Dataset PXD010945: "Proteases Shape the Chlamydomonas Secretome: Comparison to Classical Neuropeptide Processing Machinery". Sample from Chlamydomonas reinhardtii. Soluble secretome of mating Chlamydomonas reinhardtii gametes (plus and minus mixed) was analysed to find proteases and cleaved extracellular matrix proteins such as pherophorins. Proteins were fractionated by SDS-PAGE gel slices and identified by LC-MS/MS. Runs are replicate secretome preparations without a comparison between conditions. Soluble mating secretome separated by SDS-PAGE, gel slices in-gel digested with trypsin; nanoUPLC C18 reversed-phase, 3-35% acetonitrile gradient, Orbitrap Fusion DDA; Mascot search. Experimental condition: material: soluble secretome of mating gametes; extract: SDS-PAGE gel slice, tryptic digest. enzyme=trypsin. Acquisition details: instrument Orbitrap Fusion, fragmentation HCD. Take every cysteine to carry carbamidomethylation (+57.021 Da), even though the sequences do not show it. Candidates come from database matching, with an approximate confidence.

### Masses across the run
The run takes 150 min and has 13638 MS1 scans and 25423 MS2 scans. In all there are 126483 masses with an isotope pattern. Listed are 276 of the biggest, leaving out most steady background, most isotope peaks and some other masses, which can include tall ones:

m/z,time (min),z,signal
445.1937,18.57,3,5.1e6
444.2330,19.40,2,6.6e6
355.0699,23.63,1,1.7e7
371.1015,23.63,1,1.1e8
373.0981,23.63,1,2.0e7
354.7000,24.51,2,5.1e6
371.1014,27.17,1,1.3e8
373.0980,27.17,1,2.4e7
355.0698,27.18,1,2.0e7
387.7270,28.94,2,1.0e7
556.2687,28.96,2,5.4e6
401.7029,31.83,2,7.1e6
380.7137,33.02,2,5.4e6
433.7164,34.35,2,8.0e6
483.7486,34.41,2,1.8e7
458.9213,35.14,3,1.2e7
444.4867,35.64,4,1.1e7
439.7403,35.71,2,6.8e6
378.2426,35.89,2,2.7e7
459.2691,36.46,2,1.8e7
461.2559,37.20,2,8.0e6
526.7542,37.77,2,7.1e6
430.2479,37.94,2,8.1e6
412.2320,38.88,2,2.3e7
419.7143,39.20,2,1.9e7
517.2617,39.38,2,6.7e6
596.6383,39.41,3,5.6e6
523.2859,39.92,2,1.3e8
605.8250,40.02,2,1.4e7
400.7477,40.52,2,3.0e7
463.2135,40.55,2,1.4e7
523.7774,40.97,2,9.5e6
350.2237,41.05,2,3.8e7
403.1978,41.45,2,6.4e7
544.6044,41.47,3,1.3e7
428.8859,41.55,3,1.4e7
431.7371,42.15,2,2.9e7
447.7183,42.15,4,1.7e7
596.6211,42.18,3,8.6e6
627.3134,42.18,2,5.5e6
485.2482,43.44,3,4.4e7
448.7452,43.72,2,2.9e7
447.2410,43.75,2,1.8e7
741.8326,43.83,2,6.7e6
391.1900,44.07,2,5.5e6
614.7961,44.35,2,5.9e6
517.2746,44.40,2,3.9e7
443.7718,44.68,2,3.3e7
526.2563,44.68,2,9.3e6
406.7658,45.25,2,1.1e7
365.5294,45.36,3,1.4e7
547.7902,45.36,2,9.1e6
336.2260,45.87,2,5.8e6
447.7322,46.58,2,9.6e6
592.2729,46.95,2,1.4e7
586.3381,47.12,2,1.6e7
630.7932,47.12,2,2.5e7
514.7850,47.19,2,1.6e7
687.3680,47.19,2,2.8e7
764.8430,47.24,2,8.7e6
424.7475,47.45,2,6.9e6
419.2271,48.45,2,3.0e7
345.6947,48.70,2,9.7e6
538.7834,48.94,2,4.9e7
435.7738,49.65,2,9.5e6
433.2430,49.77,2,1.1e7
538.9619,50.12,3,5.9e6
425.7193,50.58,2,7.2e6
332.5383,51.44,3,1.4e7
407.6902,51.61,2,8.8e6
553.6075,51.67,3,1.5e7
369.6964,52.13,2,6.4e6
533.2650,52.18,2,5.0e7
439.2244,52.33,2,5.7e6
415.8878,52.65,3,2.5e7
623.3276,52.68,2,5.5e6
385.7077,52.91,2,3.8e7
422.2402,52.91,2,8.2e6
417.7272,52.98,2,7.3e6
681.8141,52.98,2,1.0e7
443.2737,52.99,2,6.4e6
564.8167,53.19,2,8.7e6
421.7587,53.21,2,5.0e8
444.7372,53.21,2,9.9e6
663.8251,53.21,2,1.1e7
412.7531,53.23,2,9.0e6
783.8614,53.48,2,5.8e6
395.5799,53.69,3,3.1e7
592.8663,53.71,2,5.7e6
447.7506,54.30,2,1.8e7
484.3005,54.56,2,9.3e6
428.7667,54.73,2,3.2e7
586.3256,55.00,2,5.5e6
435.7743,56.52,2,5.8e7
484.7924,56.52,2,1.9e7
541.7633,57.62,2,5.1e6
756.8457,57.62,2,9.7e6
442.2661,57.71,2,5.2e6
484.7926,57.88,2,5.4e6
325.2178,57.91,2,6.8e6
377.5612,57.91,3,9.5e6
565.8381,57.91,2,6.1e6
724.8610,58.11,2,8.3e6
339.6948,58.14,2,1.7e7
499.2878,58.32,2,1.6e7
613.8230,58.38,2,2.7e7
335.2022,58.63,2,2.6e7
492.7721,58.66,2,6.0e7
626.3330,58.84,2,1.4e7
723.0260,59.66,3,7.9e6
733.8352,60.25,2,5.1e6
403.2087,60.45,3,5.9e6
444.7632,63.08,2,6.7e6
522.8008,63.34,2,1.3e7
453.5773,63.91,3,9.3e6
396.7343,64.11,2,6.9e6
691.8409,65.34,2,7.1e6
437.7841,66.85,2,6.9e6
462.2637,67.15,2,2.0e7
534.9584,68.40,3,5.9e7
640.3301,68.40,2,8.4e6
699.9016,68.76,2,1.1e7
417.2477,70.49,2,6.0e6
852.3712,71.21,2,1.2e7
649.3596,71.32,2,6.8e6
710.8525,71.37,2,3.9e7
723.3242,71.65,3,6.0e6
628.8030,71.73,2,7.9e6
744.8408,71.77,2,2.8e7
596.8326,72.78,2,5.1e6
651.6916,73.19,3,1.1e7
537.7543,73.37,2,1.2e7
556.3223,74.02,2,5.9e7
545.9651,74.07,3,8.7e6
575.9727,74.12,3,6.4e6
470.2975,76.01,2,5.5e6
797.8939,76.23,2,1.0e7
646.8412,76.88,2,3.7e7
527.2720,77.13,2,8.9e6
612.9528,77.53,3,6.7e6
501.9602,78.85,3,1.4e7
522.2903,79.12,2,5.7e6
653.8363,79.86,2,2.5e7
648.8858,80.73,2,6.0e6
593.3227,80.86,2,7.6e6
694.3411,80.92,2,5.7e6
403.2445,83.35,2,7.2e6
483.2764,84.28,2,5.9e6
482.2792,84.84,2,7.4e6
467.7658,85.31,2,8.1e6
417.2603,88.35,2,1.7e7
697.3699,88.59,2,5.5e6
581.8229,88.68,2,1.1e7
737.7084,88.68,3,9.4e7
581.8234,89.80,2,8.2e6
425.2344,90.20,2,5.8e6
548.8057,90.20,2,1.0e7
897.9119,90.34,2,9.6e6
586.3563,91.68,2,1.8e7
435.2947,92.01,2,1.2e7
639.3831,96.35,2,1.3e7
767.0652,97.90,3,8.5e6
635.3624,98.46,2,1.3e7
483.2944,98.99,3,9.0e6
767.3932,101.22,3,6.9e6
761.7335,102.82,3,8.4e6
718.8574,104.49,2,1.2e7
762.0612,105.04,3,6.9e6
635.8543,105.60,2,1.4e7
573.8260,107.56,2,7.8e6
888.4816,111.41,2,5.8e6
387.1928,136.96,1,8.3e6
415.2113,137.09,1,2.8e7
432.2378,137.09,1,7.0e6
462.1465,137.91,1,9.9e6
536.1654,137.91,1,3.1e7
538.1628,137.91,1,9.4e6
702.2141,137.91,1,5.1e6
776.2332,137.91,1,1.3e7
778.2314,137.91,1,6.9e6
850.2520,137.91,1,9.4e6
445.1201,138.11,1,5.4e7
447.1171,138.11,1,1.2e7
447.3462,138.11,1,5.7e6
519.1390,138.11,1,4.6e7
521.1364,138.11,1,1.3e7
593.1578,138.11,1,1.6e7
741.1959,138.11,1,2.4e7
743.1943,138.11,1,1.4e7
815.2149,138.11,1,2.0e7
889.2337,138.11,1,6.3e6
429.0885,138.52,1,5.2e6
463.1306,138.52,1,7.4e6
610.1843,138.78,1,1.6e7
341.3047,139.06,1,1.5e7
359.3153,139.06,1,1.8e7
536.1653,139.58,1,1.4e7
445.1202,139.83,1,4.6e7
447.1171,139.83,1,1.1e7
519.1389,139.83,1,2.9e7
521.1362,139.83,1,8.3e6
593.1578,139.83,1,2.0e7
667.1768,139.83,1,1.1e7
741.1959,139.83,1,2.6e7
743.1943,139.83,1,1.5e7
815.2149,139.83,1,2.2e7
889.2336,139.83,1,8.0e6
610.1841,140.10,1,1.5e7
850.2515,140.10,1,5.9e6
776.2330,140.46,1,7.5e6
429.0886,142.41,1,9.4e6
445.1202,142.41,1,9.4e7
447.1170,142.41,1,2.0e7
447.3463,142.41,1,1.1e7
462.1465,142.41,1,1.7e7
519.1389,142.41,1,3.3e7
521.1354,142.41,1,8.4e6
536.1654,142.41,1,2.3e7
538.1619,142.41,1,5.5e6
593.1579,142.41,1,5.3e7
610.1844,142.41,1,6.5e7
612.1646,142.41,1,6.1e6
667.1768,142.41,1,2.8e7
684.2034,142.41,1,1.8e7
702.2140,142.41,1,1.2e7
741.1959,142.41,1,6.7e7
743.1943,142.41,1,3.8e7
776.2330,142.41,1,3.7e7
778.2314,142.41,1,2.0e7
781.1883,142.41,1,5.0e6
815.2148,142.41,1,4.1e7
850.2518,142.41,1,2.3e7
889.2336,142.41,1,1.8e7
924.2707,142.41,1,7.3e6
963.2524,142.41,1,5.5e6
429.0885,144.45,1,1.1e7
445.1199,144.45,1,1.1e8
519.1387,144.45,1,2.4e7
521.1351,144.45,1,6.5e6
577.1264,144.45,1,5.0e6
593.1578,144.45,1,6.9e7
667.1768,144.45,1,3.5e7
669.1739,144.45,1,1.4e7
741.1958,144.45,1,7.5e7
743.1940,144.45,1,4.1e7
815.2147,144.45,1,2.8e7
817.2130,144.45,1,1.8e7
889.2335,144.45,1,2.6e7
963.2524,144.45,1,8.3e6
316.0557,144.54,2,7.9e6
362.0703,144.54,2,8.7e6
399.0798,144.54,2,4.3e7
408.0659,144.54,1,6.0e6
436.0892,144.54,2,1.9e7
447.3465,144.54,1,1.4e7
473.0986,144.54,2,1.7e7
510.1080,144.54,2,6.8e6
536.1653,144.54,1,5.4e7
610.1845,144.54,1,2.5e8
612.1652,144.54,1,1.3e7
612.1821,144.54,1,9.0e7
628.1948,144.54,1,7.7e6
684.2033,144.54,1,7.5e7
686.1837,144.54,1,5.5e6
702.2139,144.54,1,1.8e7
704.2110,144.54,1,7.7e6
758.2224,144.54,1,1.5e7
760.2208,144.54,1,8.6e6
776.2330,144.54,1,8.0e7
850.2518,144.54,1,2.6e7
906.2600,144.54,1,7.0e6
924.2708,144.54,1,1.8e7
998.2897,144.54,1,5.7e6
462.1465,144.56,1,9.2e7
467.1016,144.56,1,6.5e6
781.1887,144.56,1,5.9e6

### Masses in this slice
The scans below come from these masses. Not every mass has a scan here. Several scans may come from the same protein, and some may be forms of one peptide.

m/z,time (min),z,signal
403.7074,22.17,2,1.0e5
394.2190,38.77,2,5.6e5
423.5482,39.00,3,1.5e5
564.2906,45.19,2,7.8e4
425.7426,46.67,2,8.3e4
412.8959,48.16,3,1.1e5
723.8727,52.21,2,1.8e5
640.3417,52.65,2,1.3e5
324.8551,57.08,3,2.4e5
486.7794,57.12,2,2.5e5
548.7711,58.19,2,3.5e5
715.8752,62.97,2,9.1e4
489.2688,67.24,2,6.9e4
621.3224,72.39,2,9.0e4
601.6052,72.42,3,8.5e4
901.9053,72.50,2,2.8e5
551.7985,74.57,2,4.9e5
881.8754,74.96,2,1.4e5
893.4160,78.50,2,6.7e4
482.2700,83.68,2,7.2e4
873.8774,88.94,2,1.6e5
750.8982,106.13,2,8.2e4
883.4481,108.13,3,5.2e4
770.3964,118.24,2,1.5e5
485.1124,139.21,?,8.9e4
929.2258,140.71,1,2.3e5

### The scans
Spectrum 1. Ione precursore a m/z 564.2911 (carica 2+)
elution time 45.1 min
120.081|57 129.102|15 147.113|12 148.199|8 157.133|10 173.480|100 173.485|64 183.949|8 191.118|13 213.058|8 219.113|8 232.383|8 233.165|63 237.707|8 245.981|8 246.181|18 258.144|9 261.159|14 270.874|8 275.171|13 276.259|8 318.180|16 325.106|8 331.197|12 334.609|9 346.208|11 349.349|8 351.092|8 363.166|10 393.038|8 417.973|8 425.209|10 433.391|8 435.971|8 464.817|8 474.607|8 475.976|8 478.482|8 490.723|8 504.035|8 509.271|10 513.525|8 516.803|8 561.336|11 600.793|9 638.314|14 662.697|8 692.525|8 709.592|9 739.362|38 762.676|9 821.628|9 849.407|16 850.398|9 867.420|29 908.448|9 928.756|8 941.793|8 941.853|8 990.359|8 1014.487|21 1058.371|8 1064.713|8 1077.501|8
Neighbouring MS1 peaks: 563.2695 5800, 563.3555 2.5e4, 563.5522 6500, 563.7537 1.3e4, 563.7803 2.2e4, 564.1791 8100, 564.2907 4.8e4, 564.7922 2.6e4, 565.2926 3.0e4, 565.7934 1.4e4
Proposed sequence: IFQTEYAQK - 0.99
Matched peaks: 120.081 = immonium F | 129.102 = y1-H2O | 147.113 = y1 | 233.165 = a2 | 258.144 = y2-NH3 | 261.159 = b2 | 275.171 = y2 | 346.208 = y3 | 363.166 = YAQ internal | 425.209 = y7-H2O^2 | 509.271 = y4 | 638.314 = y5 | 739.362 = y6 | 849.407 = y7-H2O | 850.398 = y7-NH3 | 867.420 = y7 | 1014.487 = y8

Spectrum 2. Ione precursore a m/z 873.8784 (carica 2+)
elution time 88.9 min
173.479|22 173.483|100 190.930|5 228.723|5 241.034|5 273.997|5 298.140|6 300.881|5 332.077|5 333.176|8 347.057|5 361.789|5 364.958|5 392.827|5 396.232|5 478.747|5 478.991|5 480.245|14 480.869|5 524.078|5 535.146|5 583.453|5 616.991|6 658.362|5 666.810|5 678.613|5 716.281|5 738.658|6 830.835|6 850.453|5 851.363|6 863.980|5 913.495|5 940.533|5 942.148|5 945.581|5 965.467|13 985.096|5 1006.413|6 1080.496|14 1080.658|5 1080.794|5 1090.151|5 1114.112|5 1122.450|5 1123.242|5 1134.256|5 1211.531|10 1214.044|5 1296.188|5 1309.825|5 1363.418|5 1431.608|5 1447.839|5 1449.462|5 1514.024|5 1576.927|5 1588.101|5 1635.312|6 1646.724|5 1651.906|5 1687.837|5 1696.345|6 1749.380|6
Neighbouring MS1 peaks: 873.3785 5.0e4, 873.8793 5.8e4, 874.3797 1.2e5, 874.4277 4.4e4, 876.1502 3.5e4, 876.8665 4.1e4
Proposed sequence: IDCFMDGNTNVFGEK - 0.90
Matched peaks: 333.176 = y3 | 480.245 = y4 | 965.467 = y9 | 1080.496 = y10 | 1211.531 = y11

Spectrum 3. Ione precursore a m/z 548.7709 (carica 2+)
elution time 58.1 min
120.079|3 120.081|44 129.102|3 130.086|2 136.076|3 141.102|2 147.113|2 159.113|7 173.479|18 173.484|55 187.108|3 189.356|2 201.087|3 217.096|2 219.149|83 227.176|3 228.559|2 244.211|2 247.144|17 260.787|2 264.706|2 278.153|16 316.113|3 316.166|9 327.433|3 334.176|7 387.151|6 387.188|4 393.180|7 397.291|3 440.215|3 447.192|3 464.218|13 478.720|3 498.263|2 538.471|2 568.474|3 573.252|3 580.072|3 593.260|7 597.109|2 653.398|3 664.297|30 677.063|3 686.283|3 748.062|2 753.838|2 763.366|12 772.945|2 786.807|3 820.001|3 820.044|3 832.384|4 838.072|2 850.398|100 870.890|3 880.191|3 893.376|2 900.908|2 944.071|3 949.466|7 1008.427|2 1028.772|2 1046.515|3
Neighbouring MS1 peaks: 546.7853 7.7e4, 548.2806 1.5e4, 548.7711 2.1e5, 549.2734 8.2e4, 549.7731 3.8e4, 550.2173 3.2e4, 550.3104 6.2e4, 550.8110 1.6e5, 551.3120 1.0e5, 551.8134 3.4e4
Proposed sequence: FVSVAEADMK - 0.99
Matched peaks: 120.081 = immonium F | 129.102 = y1-H2O | 130.086 = y1-NH3 | 147.113 = y1 | 159.113 = VS-CO internal | 187.108 = VS internal | 201.087 = AE internal | 219.149 = a2 | 247.144 = b2 | 278.153 = y2 | 316.113 = EAD internal | 316.166 = b3-H2O | 334.176 = b3 | 387.151 = AEAD internal | 387.188 = SVAE internal | 393.180 = y3 | 447.192 = y4-NH3 | 464.218 = y4 | 593.260 = y5 | 664.297 = y6 | 763.366 = y7 | 832.384 = y8-H2O | 850.398 = y8 | 949.466 = y9

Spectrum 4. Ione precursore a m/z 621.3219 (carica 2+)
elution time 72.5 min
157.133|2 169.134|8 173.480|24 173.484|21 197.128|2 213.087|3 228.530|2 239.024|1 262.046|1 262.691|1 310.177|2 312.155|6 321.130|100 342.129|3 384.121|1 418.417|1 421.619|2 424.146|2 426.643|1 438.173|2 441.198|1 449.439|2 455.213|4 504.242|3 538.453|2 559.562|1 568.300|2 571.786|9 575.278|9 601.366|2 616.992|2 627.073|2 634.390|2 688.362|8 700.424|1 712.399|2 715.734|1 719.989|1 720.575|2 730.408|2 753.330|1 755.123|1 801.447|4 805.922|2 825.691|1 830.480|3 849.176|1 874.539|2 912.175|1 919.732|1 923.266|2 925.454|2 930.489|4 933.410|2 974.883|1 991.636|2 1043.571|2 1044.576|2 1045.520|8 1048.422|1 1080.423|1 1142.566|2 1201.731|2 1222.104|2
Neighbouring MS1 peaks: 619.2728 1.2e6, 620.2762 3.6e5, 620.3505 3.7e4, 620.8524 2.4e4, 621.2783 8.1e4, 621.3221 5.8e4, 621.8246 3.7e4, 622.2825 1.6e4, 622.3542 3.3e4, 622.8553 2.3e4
Proposed sequence: VPDELLAEAER - 0.99
Matched peaks: 169.134 = a2 | 197.128 = b2 | 312.155 = b3 | 342.129 = PDE internal | 441.198 = b4 | 455.213 = PDEL internal | 504.242 = y4 | 568.300 = PDELL internal | 571.786 = y10^2 | 575.278 = y5 | 688.362 = y6 | 801.447 = y7 | 930.489 = y8 | 1045.520 = y9 | 1142.566 = y10

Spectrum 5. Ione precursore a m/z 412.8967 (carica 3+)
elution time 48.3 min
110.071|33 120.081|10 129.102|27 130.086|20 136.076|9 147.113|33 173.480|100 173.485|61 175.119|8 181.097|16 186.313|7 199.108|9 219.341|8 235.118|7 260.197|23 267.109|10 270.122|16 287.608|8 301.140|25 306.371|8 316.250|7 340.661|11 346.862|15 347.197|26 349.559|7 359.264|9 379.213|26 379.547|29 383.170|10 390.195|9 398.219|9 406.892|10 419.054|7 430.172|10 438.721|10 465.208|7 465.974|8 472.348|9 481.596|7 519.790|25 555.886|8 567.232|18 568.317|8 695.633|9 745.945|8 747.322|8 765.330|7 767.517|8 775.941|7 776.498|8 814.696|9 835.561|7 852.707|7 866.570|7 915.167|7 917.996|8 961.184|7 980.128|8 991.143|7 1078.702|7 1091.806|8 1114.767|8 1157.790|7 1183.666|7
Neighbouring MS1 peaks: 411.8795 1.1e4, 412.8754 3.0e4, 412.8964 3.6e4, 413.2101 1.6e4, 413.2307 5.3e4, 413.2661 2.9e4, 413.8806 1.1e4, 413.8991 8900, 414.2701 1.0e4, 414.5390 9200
Proposed sequence: TPHEYHLVLK - 0.99
Matched peaks: 110.071 = immonium H | 129.102 = y1-H2O | 130.086 = y1-NH3 | 136.076 = immonium Y | 147.113 = y1 | 181.097 = b2-H2O | 199.108 = b2 | 260.197 = y2 | 346.862 = y8^3 | 359.264 = y3 | 379.213 = y9^3 | 379.547 = y9^3 iso1 | 383.170 = b6^2 | 406.892 = p-H2O^3 | 430.172 = HEY internal | 465.208 = b4 | 472.348 = y4 | 519.790 = y8^2 | 567.232 = HEYH internal | 568.317 = y9^2 | 747.322 = b6-H2O | 765.330 = b6

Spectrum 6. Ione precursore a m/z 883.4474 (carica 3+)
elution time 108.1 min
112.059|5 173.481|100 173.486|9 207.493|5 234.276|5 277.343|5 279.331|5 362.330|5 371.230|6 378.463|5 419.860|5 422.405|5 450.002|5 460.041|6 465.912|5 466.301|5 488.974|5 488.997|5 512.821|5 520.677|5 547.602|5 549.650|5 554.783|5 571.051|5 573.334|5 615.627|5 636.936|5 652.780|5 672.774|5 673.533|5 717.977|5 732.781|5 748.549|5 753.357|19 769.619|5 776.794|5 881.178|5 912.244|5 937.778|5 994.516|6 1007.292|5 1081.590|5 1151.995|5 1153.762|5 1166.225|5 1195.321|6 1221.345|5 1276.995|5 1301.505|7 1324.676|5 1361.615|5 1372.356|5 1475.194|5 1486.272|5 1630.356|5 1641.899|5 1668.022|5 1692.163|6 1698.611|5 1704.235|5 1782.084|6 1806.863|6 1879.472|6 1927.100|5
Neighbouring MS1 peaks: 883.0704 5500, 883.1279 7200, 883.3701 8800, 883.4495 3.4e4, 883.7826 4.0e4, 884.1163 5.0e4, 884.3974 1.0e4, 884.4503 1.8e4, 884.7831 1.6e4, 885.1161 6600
Proposed sequence: LGSIIQETTSIPCISNDM(ox)VGEVLR - 0.60 or none of these - 0.40
Matched peaks: 371.230 = b4 | 466.301 = b5-H2O | 573.334 = y5 | 753.357 = y13^2 | 1806.863 = y16

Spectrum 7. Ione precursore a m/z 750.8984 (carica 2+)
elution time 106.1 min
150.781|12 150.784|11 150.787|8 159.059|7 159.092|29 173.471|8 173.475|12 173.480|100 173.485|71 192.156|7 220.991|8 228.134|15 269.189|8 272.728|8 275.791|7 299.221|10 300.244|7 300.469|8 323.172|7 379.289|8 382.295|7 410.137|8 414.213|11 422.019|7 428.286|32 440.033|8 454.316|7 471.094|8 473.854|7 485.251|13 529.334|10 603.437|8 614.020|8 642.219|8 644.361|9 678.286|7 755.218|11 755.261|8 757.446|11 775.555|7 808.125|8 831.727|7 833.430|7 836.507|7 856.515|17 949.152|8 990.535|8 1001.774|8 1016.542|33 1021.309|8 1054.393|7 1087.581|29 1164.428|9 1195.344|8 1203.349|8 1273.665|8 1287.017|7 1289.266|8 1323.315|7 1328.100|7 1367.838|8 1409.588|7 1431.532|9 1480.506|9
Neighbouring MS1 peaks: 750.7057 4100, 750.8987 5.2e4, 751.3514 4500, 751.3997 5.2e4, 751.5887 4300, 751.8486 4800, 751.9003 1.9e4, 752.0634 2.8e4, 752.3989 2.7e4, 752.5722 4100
Proposed sequence: GAVWACVLDTPALK - 0.99
Matched peaks: 159.092 = immonium W | 228.134 = b3 | 414.213 = b4 | 428.286 = y4 | 485.251 = b5 | 529.334 = y5 | 644.361 = y6 | 757.446 = y7 | 856.515 = y8 | 1016.542 = y9 | 1087.581 = y10 | 1273.665 = y11

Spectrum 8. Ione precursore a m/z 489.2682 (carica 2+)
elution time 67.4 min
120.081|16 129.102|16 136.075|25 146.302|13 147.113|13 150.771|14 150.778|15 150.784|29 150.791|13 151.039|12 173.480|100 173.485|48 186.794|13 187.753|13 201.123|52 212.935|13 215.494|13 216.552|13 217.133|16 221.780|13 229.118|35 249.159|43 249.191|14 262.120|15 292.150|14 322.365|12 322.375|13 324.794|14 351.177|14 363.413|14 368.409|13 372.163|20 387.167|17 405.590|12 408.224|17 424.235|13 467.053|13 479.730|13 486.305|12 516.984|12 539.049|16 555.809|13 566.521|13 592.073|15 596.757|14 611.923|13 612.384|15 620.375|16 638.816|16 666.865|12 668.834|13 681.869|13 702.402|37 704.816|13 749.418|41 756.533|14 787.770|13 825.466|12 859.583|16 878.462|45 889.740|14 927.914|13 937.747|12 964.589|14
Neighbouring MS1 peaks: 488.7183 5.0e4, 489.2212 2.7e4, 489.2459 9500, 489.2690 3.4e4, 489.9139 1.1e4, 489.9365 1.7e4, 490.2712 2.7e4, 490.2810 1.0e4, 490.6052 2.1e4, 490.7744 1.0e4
Proposed sequence: VEELNFVK - 0.95
Matched peaks: 120.081 = immonium F | 129.102 = y1-H2O | 147.113 = y1 | 201.123 = a2 | 229.118 = b2 | 620.375 = y5 | 749.418 = y6 | 878.462 = y7

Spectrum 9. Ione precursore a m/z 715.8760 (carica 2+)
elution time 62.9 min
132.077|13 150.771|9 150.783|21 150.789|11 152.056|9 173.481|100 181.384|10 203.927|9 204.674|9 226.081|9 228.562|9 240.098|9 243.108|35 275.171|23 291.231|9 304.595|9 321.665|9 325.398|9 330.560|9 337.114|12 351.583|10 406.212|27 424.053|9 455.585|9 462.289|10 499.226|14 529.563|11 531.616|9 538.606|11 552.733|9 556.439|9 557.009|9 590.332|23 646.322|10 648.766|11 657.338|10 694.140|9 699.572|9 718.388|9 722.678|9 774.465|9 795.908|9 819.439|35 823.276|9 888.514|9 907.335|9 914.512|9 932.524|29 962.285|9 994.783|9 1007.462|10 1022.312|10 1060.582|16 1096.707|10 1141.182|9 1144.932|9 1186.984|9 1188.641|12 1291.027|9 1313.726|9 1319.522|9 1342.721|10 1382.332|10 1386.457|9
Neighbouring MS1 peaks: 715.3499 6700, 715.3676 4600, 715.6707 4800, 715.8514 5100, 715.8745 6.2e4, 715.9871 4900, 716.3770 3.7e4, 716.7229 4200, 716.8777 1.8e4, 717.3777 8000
Proposed sequence: NQQQITQALMQK - 0.99
Matched peaks: 226.081 = b2-NH3 | 243.108 = b2 | 275.171 = y2 | 406.212 = y3 | 499.226 = b4 | 590.332 = y5 | 718.388 = y6 | 819.439 = y7 | 914.512 = y8-H2O | 932.524 = y8 | 1060.582 = y9 | 1188.641 = y10

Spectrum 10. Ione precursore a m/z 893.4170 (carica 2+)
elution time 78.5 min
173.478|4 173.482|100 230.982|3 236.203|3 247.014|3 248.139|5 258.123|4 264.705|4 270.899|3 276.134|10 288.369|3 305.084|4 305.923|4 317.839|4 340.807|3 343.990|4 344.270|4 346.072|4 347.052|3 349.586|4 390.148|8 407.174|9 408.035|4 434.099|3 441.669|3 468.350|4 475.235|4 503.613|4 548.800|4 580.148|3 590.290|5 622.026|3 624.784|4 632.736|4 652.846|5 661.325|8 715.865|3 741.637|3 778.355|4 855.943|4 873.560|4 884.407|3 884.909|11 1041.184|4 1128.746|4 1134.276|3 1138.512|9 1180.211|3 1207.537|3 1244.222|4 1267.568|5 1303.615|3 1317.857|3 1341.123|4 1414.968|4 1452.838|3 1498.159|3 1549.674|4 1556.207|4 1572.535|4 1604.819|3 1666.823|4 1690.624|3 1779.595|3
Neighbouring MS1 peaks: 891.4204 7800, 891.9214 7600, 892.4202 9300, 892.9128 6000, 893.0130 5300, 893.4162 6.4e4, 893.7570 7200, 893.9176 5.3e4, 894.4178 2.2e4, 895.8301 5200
Proposed sequence: QFMIQGGDFTAGNGTGGK - 0.90
Matched peaks: 248.139 = a2 | 258.123 = b2-H2O | 276.134 = b2 | 390.148 = b3-NH3 | 407.174 = b3 | 590.290 = y7 | 624.784 = y14-H2O^2 | 661.325 = y8 | 884.407 = p-H2O^2 | 1138.512 = y13

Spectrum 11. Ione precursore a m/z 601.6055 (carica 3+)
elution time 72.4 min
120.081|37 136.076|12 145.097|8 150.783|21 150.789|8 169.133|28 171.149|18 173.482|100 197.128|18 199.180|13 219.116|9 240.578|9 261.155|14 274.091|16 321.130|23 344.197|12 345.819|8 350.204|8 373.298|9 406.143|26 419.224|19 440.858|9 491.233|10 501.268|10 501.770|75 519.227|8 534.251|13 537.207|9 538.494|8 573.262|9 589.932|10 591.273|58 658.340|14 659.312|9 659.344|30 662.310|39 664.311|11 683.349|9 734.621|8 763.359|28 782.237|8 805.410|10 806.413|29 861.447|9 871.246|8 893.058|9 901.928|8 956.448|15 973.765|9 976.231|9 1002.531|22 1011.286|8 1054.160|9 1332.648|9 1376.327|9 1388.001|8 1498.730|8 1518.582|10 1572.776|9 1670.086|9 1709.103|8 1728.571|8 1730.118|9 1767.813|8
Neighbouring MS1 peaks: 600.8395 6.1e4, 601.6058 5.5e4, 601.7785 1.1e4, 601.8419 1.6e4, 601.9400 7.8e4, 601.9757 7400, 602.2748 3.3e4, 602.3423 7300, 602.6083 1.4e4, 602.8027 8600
Proposed sequence: QFM(ox)IQGGDFTAGN(deam)GTGGK - 0.90
Matched peaks: 120.081 = immonium F | 261.155 = y3 | 344.197 = y4-H2O | 406.143 = b3-NH3 | 419.224 = y5 | 519.227 = b4-NH3 | 534.251 = y6 | 573.262 = y7-H2O | 591.273 = y7 | 662.310 = y8 | 664.311 = b5 | 763.359 = y9

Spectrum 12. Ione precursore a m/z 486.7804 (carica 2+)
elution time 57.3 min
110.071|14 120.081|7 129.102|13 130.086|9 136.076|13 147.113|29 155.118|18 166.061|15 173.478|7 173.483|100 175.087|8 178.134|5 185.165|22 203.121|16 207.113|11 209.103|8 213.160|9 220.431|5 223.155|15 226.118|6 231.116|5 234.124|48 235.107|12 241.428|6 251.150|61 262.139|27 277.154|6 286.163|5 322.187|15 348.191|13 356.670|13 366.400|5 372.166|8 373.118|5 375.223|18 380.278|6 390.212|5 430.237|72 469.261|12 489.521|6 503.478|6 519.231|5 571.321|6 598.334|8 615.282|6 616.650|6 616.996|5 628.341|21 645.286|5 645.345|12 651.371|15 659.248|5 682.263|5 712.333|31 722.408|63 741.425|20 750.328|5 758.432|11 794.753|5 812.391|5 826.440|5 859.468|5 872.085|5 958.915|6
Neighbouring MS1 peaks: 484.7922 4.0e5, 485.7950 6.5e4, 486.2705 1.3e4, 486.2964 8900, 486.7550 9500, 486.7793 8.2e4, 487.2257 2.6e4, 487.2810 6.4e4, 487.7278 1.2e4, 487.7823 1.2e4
Proposed sequence: LHAYLLDK - 0.99
Matched peaks: 110.071 = immonium H | 129.102 = y1-H2O | 130.086 = y1-NH3 | 136.076 = immonium Y | 147.113 = y1 | 207.113 = AY-CO internal | 209.103 = HA internal | 223.155 = a2 | 234.124 = b4-H2O^2 | 235.107 = AY internal | 251.150 = b2 | 262.139 = y2 | 277.154 = YL internal | 322.187 = b3 | 348.191 = AYL internal | 372.166 = HAY internal | 375.223 = y3 | 430.237 = y7^2 | 598.334 = b5 | 651.371 = y5 | 722.408 = y6 | 826.440 = b7 | 859.468 = y7

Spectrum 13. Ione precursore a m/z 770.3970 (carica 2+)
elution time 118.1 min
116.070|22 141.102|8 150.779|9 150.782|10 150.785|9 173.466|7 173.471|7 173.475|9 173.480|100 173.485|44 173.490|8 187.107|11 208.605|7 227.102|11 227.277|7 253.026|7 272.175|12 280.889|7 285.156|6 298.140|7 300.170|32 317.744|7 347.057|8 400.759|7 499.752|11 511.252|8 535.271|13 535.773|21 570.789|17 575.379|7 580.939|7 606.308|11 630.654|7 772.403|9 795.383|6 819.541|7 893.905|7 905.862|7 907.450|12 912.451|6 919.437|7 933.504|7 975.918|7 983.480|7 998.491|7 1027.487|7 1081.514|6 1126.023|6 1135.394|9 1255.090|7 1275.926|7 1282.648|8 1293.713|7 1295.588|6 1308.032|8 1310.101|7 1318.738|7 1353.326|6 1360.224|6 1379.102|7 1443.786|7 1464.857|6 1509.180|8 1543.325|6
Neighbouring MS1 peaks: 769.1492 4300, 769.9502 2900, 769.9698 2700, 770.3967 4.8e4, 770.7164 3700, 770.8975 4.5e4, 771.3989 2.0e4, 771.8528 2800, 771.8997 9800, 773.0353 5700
Proposed sequence: IWFPDLPEAAAAAAP - 0.90
Matched peaks: 116.070 = y1 | 187.107 = y2 | 272.175 = a2 | 300.170 = b2 | 772.403 = b6 | 998.491 = b8 | 1282.648 = b12

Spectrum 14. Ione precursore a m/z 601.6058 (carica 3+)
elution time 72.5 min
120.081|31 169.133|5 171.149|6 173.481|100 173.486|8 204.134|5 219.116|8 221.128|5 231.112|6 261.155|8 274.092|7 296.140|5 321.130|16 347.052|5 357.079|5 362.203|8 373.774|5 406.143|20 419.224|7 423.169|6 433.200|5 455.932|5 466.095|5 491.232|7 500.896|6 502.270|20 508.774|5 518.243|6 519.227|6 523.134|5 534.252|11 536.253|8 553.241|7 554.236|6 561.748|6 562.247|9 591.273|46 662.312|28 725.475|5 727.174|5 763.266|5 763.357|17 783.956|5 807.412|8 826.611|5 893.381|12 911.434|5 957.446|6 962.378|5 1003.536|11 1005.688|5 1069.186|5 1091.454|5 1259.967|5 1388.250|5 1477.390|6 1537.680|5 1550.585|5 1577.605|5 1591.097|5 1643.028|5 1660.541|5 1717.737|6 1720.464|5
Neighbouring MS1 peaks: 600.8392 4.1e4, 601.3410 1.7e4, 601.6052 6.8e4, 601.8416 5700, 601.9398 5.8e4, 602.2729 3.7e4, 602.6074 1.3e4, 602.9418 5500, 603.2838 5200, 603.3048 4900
The same precursor as scan 11 and at about the same time. The peaks in common include that scan's y3, y5, y6, y7, y8 and y9.
Proposed sequence: QFM(ox)IQGGDFTAGN(deam)GTGGK - 0.99
Matched peaks: 120.081 = immonium F | 204.134 = y2 | 261.155 = y3 | 296.140 = y7^2 | 362.203 = y4 | 406.143 = b3-NH3 | 419.224 = y5 | 423.169 = b3 | 518.243 = b4-H2O | 519.227 = b4-NH3 | 534.252 = y6 | 536.253 = b4 | 591.273 = y7 | 662.312 = y8 | 763.357 = y9 | 893.381 = b8

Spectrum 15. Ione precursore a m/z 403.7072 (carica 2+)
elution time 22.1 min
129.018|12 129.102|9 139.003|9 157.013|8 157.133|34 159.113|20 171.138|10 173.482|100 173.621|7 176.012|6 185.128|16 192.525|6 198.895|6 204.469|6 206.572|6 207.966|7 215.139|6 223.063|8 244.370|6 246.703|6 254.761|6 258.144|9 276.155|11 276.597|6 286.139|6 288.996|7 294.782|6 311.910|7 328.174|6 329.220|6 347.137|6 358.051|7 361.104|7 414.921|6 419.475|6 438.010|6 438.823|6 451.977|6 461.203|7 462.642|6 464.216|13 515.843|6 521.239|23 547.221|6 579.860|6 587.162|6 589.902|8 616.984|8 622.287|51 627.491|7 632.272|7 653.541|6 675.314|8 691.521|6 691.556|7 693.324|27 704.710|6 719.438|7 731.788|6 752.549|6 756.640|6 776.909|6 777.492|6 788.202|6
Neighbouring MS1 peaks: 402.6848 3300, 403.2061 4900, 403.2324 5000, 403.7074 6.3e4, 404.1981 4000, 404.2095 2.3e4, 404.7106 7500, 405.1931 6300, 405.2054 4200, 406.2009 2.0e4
Proposed sequence: LATGGMEK - 0.99
Matched peaks: 129.102 = y1-H2O | 157.133 = a2 | 185.128 = b2 | 258.144 = y2-H2O | 276.155 = y2 | 347.137 = TGGM internal | 464.216 = y4 | 521.239 = y5 | 622.287 = y6 | 675.314 = y7-H2O | 693.324 = y7

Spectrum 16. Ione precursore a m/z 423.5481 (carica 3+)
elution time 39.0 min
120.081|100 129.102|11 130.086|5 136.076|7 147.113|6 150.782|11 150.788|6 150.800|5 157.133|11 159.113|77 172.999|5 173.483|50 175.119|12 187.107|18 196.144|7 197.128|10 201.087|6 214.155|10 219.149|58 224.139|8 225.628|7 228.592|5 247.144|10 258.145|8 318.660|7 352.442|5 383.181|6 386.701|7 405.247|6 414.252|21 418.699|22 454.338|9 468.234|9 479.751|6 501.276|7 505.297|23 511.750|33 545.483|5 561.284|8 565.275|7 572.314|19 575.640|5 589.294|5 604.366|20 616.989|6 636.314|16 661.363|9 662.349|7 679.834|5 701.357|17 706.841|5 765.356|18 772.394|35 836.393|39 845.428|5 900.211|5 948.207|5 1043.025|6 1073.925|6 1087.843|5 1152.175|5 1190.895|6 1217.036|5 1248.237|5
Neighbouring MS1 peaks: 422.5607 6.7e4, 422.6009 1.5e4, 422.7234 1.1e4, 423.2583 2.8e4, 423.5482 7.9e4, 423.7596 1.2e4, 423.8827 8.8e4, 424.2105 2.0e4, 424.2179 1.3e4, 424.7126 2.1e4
Against scan 3, this peptide measures about 172.10 Da heavier. The peaks in common include scan 3's b2. Shifted by that mass: that scan's y3 to 565.275 (y4 here), y4 to 636.314 (y5 here), y5 to 765.356 (y6 here), y6 to 836.393 (y7 here).
Proposed sequence: FVSVAEADM(ox)KR - 0.99
Matched peaks: 120.081 = immonium F | 175.119 = y1 | 219.149 = a2 | 225.628 = y3^2 | 247.144 = b2 | 258.145 = SVA internal | 318.660 = y5^2 | 383.181 = y6^2 | 386.701 = y7-CH4SO^2 | 418.699 = y7^2 | 468.234 = y8^2 | 479.751 = y9-CH4SO^2 | 501.276 = y4-CH4SO | 511.750 = y9^2 | 561.284 = y10^2 | 565.275 = y4 | 572.314 = y5-CH4SO | 636.314 = y5 | 701.357 = y6-CH4SO | 765.356 = y6 | 772.394 = y7-CH4SO | 836.393 = y7

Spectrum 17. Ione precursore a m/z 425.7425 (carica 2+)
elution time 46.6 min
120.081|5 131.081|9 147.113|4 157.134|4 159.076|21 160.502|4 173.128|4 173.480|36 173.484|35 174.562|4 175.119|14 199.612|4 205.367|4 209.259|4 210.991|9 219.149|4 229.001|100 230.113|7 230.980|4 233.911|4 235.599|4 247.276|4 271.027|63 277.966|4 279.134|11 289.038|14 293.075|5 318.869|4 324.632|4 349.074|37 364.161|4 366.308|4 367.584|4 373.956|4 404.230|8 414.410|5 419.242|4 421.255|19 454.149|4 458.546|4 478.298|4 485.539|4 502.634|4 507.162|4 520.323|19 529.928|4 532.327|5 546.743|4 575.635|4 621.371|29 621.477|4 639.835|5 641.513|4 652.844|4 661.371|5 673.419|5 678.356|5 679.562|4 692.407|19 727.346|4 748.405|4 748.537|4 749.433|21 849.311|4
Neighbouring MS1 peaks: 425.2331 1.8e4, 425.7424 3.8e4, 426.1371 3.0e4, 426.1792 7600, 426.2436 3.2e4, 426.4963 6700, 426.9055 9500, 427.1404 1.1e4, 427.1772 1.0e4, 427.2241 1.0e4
Proposed sequence: TGATVFVR - 0.99
Matched peaks: 120.081 = immonium F | 131.081 = a2 | 159.076 = b2 | 175.119 = y1 | 230.113 = b3 | 404.230 = y3-NH3 | 421.255 = y3 | 520.323 = y4 | 621.371 = y5 | 692.407 = y6 | 749.433 = y7

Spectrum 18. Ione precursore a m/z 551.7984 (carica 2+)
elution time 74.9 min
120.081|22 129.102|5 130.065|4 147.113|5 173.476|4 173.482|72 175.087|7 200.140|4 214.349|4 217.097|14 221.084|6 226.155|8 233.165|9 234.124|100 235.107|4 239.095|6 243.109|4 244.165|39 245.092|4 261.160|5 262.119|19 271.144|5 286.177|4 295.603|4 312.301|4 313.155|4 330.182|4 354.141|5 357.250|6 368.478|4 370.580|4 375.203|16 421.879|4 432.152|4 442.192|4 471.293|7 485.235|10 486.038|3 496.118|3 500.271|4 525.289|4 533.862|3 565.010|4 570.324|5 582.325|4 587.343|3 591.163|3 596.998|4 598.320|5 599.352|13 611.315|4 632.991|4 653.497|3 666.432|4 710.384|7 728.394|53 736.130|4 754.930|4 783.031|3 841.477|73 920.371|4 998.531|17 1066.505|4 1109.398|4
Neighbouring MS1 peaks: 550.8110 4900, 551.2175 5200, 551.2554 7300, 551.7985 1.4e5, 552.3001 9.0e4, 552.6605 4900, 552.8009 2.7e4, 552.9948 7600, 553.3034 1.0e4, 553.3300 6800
Proposed sequence: NFLEQNLPK - 0.99
Matched peaks: 120.081 = immonium F | 129.102 = y1-H2O | 147.113 = y1 | 226.155 = y2-H2O | 233.165 = FL-CO internal | 234.124 = a2 | 243.109 = QN internal | 244.165 = y2 | 245.092 = b2-NH3 | 261.160 = FL internal | 262.119 = b2 | 357.250 = y3 | 375.203 = b3 | 471.293 = y4 | 485.235 = LEQN internal | 582.325 = y5-NH3 | 599.352 = y5 | 710.384 = y6-H2O | 728.394 = y6 | 841.477 = y7

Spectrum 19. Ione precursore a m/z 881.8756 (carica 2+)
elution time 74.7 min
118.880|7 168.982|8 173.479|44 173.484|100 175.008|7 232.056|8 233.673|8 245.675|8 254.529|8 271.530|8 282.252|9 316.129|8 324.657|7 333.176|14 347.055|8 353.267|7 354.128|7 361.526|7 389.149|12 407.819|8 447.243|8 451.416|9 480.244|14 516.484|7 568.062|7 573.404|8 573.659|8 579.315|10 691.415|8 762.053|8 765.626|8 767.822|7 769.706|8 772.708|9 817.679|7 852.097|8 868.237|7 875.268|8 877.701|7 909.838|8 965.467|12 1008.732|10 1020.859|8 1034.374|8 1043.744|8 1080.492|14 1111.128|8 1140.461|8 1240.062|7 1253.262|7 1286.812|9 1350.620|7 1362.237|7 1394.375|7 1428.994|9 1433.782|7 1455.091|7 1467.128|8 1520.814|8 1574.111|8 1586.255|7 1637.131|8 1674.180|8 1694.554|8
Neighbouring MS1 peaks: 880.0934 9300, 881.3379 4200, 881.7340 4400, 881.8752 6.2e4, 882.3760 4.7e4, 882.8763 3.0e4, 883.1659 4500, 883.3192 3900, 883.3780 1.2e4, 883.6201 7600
Compared with scan 2, this peptide measures about 15.99 Da heavier. Recurring here: that scan's y3, y4, y9 and y10.
Proposed sequence: IDCFM(ox)DGNTNVFGEK - 0.90
Matched peaks: 333.176 = y3 | 389.149 = b3 | 480.244 = y4 | 579.315 = y5 | 767.822 = y13^2 | 965.467 = y9 | 1080.492 = y10

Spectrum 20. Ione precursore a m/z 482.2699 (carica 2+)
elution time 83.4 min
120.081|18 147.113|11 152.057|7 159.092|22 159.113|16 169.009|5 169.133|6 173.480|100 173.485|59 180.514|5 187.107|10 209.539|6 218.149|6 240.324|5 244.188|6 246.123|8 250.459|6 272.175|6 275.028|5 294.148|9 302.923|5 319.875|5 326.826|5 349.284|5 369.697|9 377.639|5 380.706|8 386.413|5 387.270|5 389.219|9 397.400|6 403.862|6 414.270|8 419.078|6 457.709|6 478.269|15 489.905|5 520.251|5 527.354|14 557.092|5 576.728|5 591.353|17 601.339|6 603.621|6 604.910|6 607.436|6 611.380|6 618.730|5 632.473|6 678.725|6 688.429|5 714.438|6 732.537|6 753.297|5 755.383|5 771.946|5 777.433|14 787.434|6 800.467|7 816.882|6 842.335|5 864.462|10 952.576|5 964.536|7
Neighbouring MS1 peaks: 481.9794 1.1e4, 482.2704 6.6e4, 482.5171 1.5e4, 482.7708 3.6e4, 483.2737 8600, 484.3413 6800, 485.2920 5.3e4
Proposed sequence: VSWLALM(ox)K - 0.99
Matched peaks: 147.113 = y1 | 159.092 = immonium W | 159.113 = a2 | 187.107 = b2 | 294.148 = y2 | 380.706 = y6-NH3^2 | 389.219 = y6^2 | 414.270 = y4-CH4SO | 478.269 = y4 | 527.354 = y5-CH4SO | 591.353 = y5 | 777.433 = y6 | 800.467 = y7-CH4SO | 864.462 = y7

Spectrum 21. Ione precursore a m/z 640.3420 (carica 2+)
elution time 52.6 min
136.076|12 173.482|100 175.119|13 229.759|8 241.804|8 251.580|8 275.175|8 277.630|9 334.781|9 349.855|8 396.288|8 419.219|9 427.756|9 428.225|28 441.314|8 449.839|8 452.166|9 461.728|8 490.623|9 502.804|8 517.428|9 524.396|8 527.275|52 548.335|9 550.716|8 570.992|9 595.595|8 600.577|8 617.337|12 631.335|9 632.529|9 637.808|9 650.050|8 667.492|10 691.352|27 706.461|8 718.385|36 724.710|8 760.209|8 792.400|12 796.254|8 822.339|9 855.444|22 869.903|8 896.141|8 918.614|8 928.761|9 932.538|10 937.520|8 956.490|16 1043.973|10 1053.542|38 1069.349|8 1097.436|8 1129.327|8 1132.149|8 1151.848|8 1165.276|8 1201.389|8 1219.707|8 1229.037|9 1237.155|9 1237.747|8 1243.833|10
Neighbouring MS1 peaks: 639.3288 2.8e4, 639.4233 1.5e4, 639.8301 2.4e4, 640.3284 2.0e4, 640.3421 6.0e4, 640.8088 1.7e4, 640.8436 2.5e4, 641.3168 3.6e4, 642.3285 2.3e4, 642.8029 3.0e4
Proposed sequence: (ac)-ALPTHTSLQNR - 0.99
Matched peaks: 175.119 = y1 | 419.219 = y7-H2O^2 | 428.225 = y7^2 | 527.275 = y9^2 | 617.337 = y5 | 631.335 = p-H2O^2 | 718.385 = y6 | 855.444 = y7 | 956.490 = y8 | 1053.542 = y9

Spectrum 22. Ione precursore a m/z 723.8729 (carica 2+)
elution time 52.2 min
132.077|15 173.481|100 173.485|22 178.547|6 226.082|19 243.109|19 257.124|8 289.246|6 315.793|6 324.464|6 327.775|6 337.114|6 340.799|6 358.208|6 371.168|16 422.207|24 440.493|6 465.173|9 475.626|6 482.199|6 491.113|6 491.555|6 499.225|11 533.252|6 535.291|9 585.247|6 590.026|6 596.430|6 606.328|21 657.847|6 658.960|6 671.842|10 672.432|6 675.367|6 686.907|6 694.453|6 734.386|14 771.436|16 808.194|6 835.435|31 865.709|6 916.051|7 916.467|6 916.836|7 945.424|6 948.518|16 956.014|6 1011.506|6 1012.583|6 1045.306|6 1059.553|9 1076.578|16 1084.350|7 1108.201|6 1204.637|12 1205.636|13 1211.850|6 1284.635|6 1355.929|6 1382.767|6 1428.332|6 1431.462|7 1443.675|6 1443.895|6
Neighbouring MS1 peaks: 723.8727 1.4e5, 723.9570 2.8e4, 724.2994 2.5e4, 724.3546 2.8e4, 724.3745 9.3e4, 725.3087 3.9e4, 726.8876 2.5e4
Relative to scan 9, this peptide measures about 15.99 Da heavier. Recurring here: that scan's b2 and b4. Moved by the same mass: that scan's y3 to 422.207, y5 to 606.328, y6 to 734.386, y7 to 835.435, y8 to 948.518.
Proposed sequence: NQQQITQALM(ox)QK - 0.99
Matched peaks: 226.082 = b2-NH3 | 243.109 = b2 | 358.208 = y3-CH4SO | 371.168 = b3 | 422.207 = y3 | 482.199 = b4-NH3 | 499.225 = b4 | 535.291 = y4 | 606.328 = y5 | 657.847 = y11-H2O^2 | 734.386 = y6 | 771.436 = y7-CH4SO | 835.435 = y7 | 948.518 = y8 | 1012.583 = y9-CH4SO | 1059.553 = y9-NH3 | 1076.578 = y9 | 1204.637 = y10 | 1205.636 = y10 iso1

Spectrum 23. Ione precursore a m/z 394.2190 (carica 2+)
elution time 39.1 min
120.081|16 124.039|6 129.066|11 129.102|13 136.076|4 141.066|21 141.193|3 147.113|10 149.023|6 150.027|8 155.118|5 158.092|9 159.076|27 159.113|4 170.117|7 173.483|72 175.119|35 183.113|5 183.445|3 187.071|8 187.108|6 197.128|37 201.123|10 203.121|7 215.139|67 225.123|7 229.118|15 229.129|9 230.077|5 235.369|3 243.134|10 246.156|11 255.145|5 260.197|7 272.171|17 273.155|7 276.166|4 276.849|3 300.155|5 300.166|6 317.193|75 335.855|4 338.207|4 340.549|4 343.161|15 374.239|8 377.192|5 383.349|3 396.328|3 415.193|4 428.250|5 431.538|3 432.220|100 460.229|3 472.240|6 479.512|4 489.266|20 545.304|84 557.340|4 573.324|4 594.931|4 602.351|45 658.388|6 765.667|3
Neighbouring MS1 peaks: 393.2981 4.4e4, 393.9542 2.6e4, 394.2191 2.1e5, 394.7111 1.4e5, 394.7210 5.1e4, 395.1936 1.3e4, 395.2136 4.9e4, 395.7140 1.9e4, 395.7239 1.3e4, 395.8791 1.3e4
Proposed sequence: EILDAAR - 0.95
Matched peaks: 158.092 = y1-NH3 | 159.076 = DA-CO internal | 175.119 = y1 | 187.071 = DA internal | 201.123 = LD-CO internal | 215.139 = a2 | 225.123 = b2-H2O | 229.118 = LD internal | 229.129 = y2-NH3 | 243.134 = b2 | 246.156 = y2 | 273.155 = y5^2 | 300.155 = LDA internal | 300.166 = y3-NH3 | 317.193 = y3 | 338.207 = b3-H2O | 415.193 = y4-NH3 | 432.220 = y4 | 545.304 = y5 | 658.388 = y6

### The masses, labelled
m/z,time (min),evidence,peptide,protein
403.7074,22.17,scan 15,LATGGMEK,Serine-threonine kinase receptor-associated protein (A8INH7)
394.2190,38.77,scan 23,EILDAAR,Nucleolar protein 56 (A0A2K3D4E7)
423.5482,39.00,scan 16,FVSVAEADM(ox)KR,Nucleolar protein 56 (A0A2K3D4E7)
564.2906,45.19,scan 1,IFQTEYAQK,Proteasome subunit alpha type-3 (A8HP17)
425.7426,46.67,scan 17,TGATVFVR,MYND-type domain-containing protein (A0A2K3CRL4)
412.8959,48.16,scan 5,TPHEYHLVLK,Uncharacterized protein (A8IP37)
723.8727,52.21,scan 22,NQQQITQALM(ox)QK,Uncharacterized protein (A8IP37)
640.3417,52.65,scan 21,(ac)-ALPTHTSLQNR,MYND-type domain-containing protein (A0A2K3CRL4)
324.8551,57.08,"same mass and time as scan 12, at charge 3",LHAYLLDK,Nucleolar protein 56 (A0A2K3D4E7)
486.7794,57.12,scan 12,LHAYLLDK,Nucleolar protein 56 (A0A2K3D4E7)
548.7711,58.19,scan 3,FVSVAEADMK,Nucleolar protein 56 (A0A2K3D4E7)
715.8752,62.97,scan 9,NQQQITQALMQK,Uncharacterized protein (A8IP37)
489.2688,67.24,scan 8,VEELNFVK,MYND-type domain-containing protein (A0A2K3CRL4)
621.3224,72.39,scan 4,VPDELLAEAER,Proteasome subunit alpha type-3 (A8HP17)
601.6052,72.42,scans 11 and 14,QFM(ox)IQGGDFTAGN(deam)GTGGK,Peptidyl-prolyl cis-trans isomerase (A8JDL5)
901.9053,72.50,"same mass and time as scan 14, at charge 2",QFM(ox)IQGGDFTAGN(deam)GTGGK,Peptidyl-prolyl cis-trans isomerase (A8JDL5)
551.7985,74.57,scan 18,NFLEQNLPK,Nucleolar protein 56 (A0A2K3D4E7)
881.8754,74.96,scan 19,IDCFM(ox)DGNTNVFGEK,Nucleolar protein 56 (A0A2K3D4E7)
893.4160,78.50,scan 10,QFMIQGGDFTAGNGTGGK,Peptidyl-prolyl cis-trans isomerase (A8JDL5)
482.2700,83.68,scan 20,VSWLALM(ox)K,Uncharacterized protein (A8IP37)
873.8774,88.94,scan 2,IDCFMDGNTNVFGEK,Nucleolar protein 56 (A0A2K3D4E7)
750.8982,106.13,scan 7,GAVWACVLDTPALK,Serine-threonine kinase receptor-associated protein (A8INH7)
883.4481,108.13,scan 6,LGSIIQETTSIPCISNDM(ox)VGEVLR (uncertain),"Nucleolar protein 56 (A0A2K3D4E7), if the peptide is right"
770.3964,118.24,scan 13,IWFPDLPEAAAAAAP,Serine-threonine kinase receptor-associated protein (A8INH7)
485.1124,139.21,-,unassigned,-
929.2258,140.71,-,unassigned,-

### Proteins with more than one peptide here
- Scans 1 and 4: 2 peptides of Proteasome subunit alpha type-3 (CHLRE_14g619550v5, A8HP17). These scans cover residues 21-29 and 226-236 of its 249 residues.
- Scans 2, 3, 12, 16, 18, 19 and 23: 6 peptides of Nucleolar protein 56 (CHLRE_12g525200v5, A0A2K3D4E7). These scans cover residues 77-85, 135-145, 245-251, 283-290 and 384-398 of its 503 residues. Scan 6 may belong here too.
- Scans 5, 9, 20 and 22: 3 peptides of Uncharacterized protein (CHLRE_06g298350v5, A8IP37). These scans cover residues 235-244, 307-314 and 322-333 of its 425 residues.
- Scans 7, 13 and 15: 3 peptides of Serine-threonine kinase receptor-associated protein (CHLRE_06g302750v5, A8INH7). These scans cover residues 59-72, 115-122 and 293-307 of its 307 residues.
- Scans 8, 17 and 21: 3 peptides of MYND-type domain-containing protein (CHLRE_17g738950v5, A0A2K3CRL4). These scans cover residues 2-12, 95-102 and 119-126 of its 216 residues.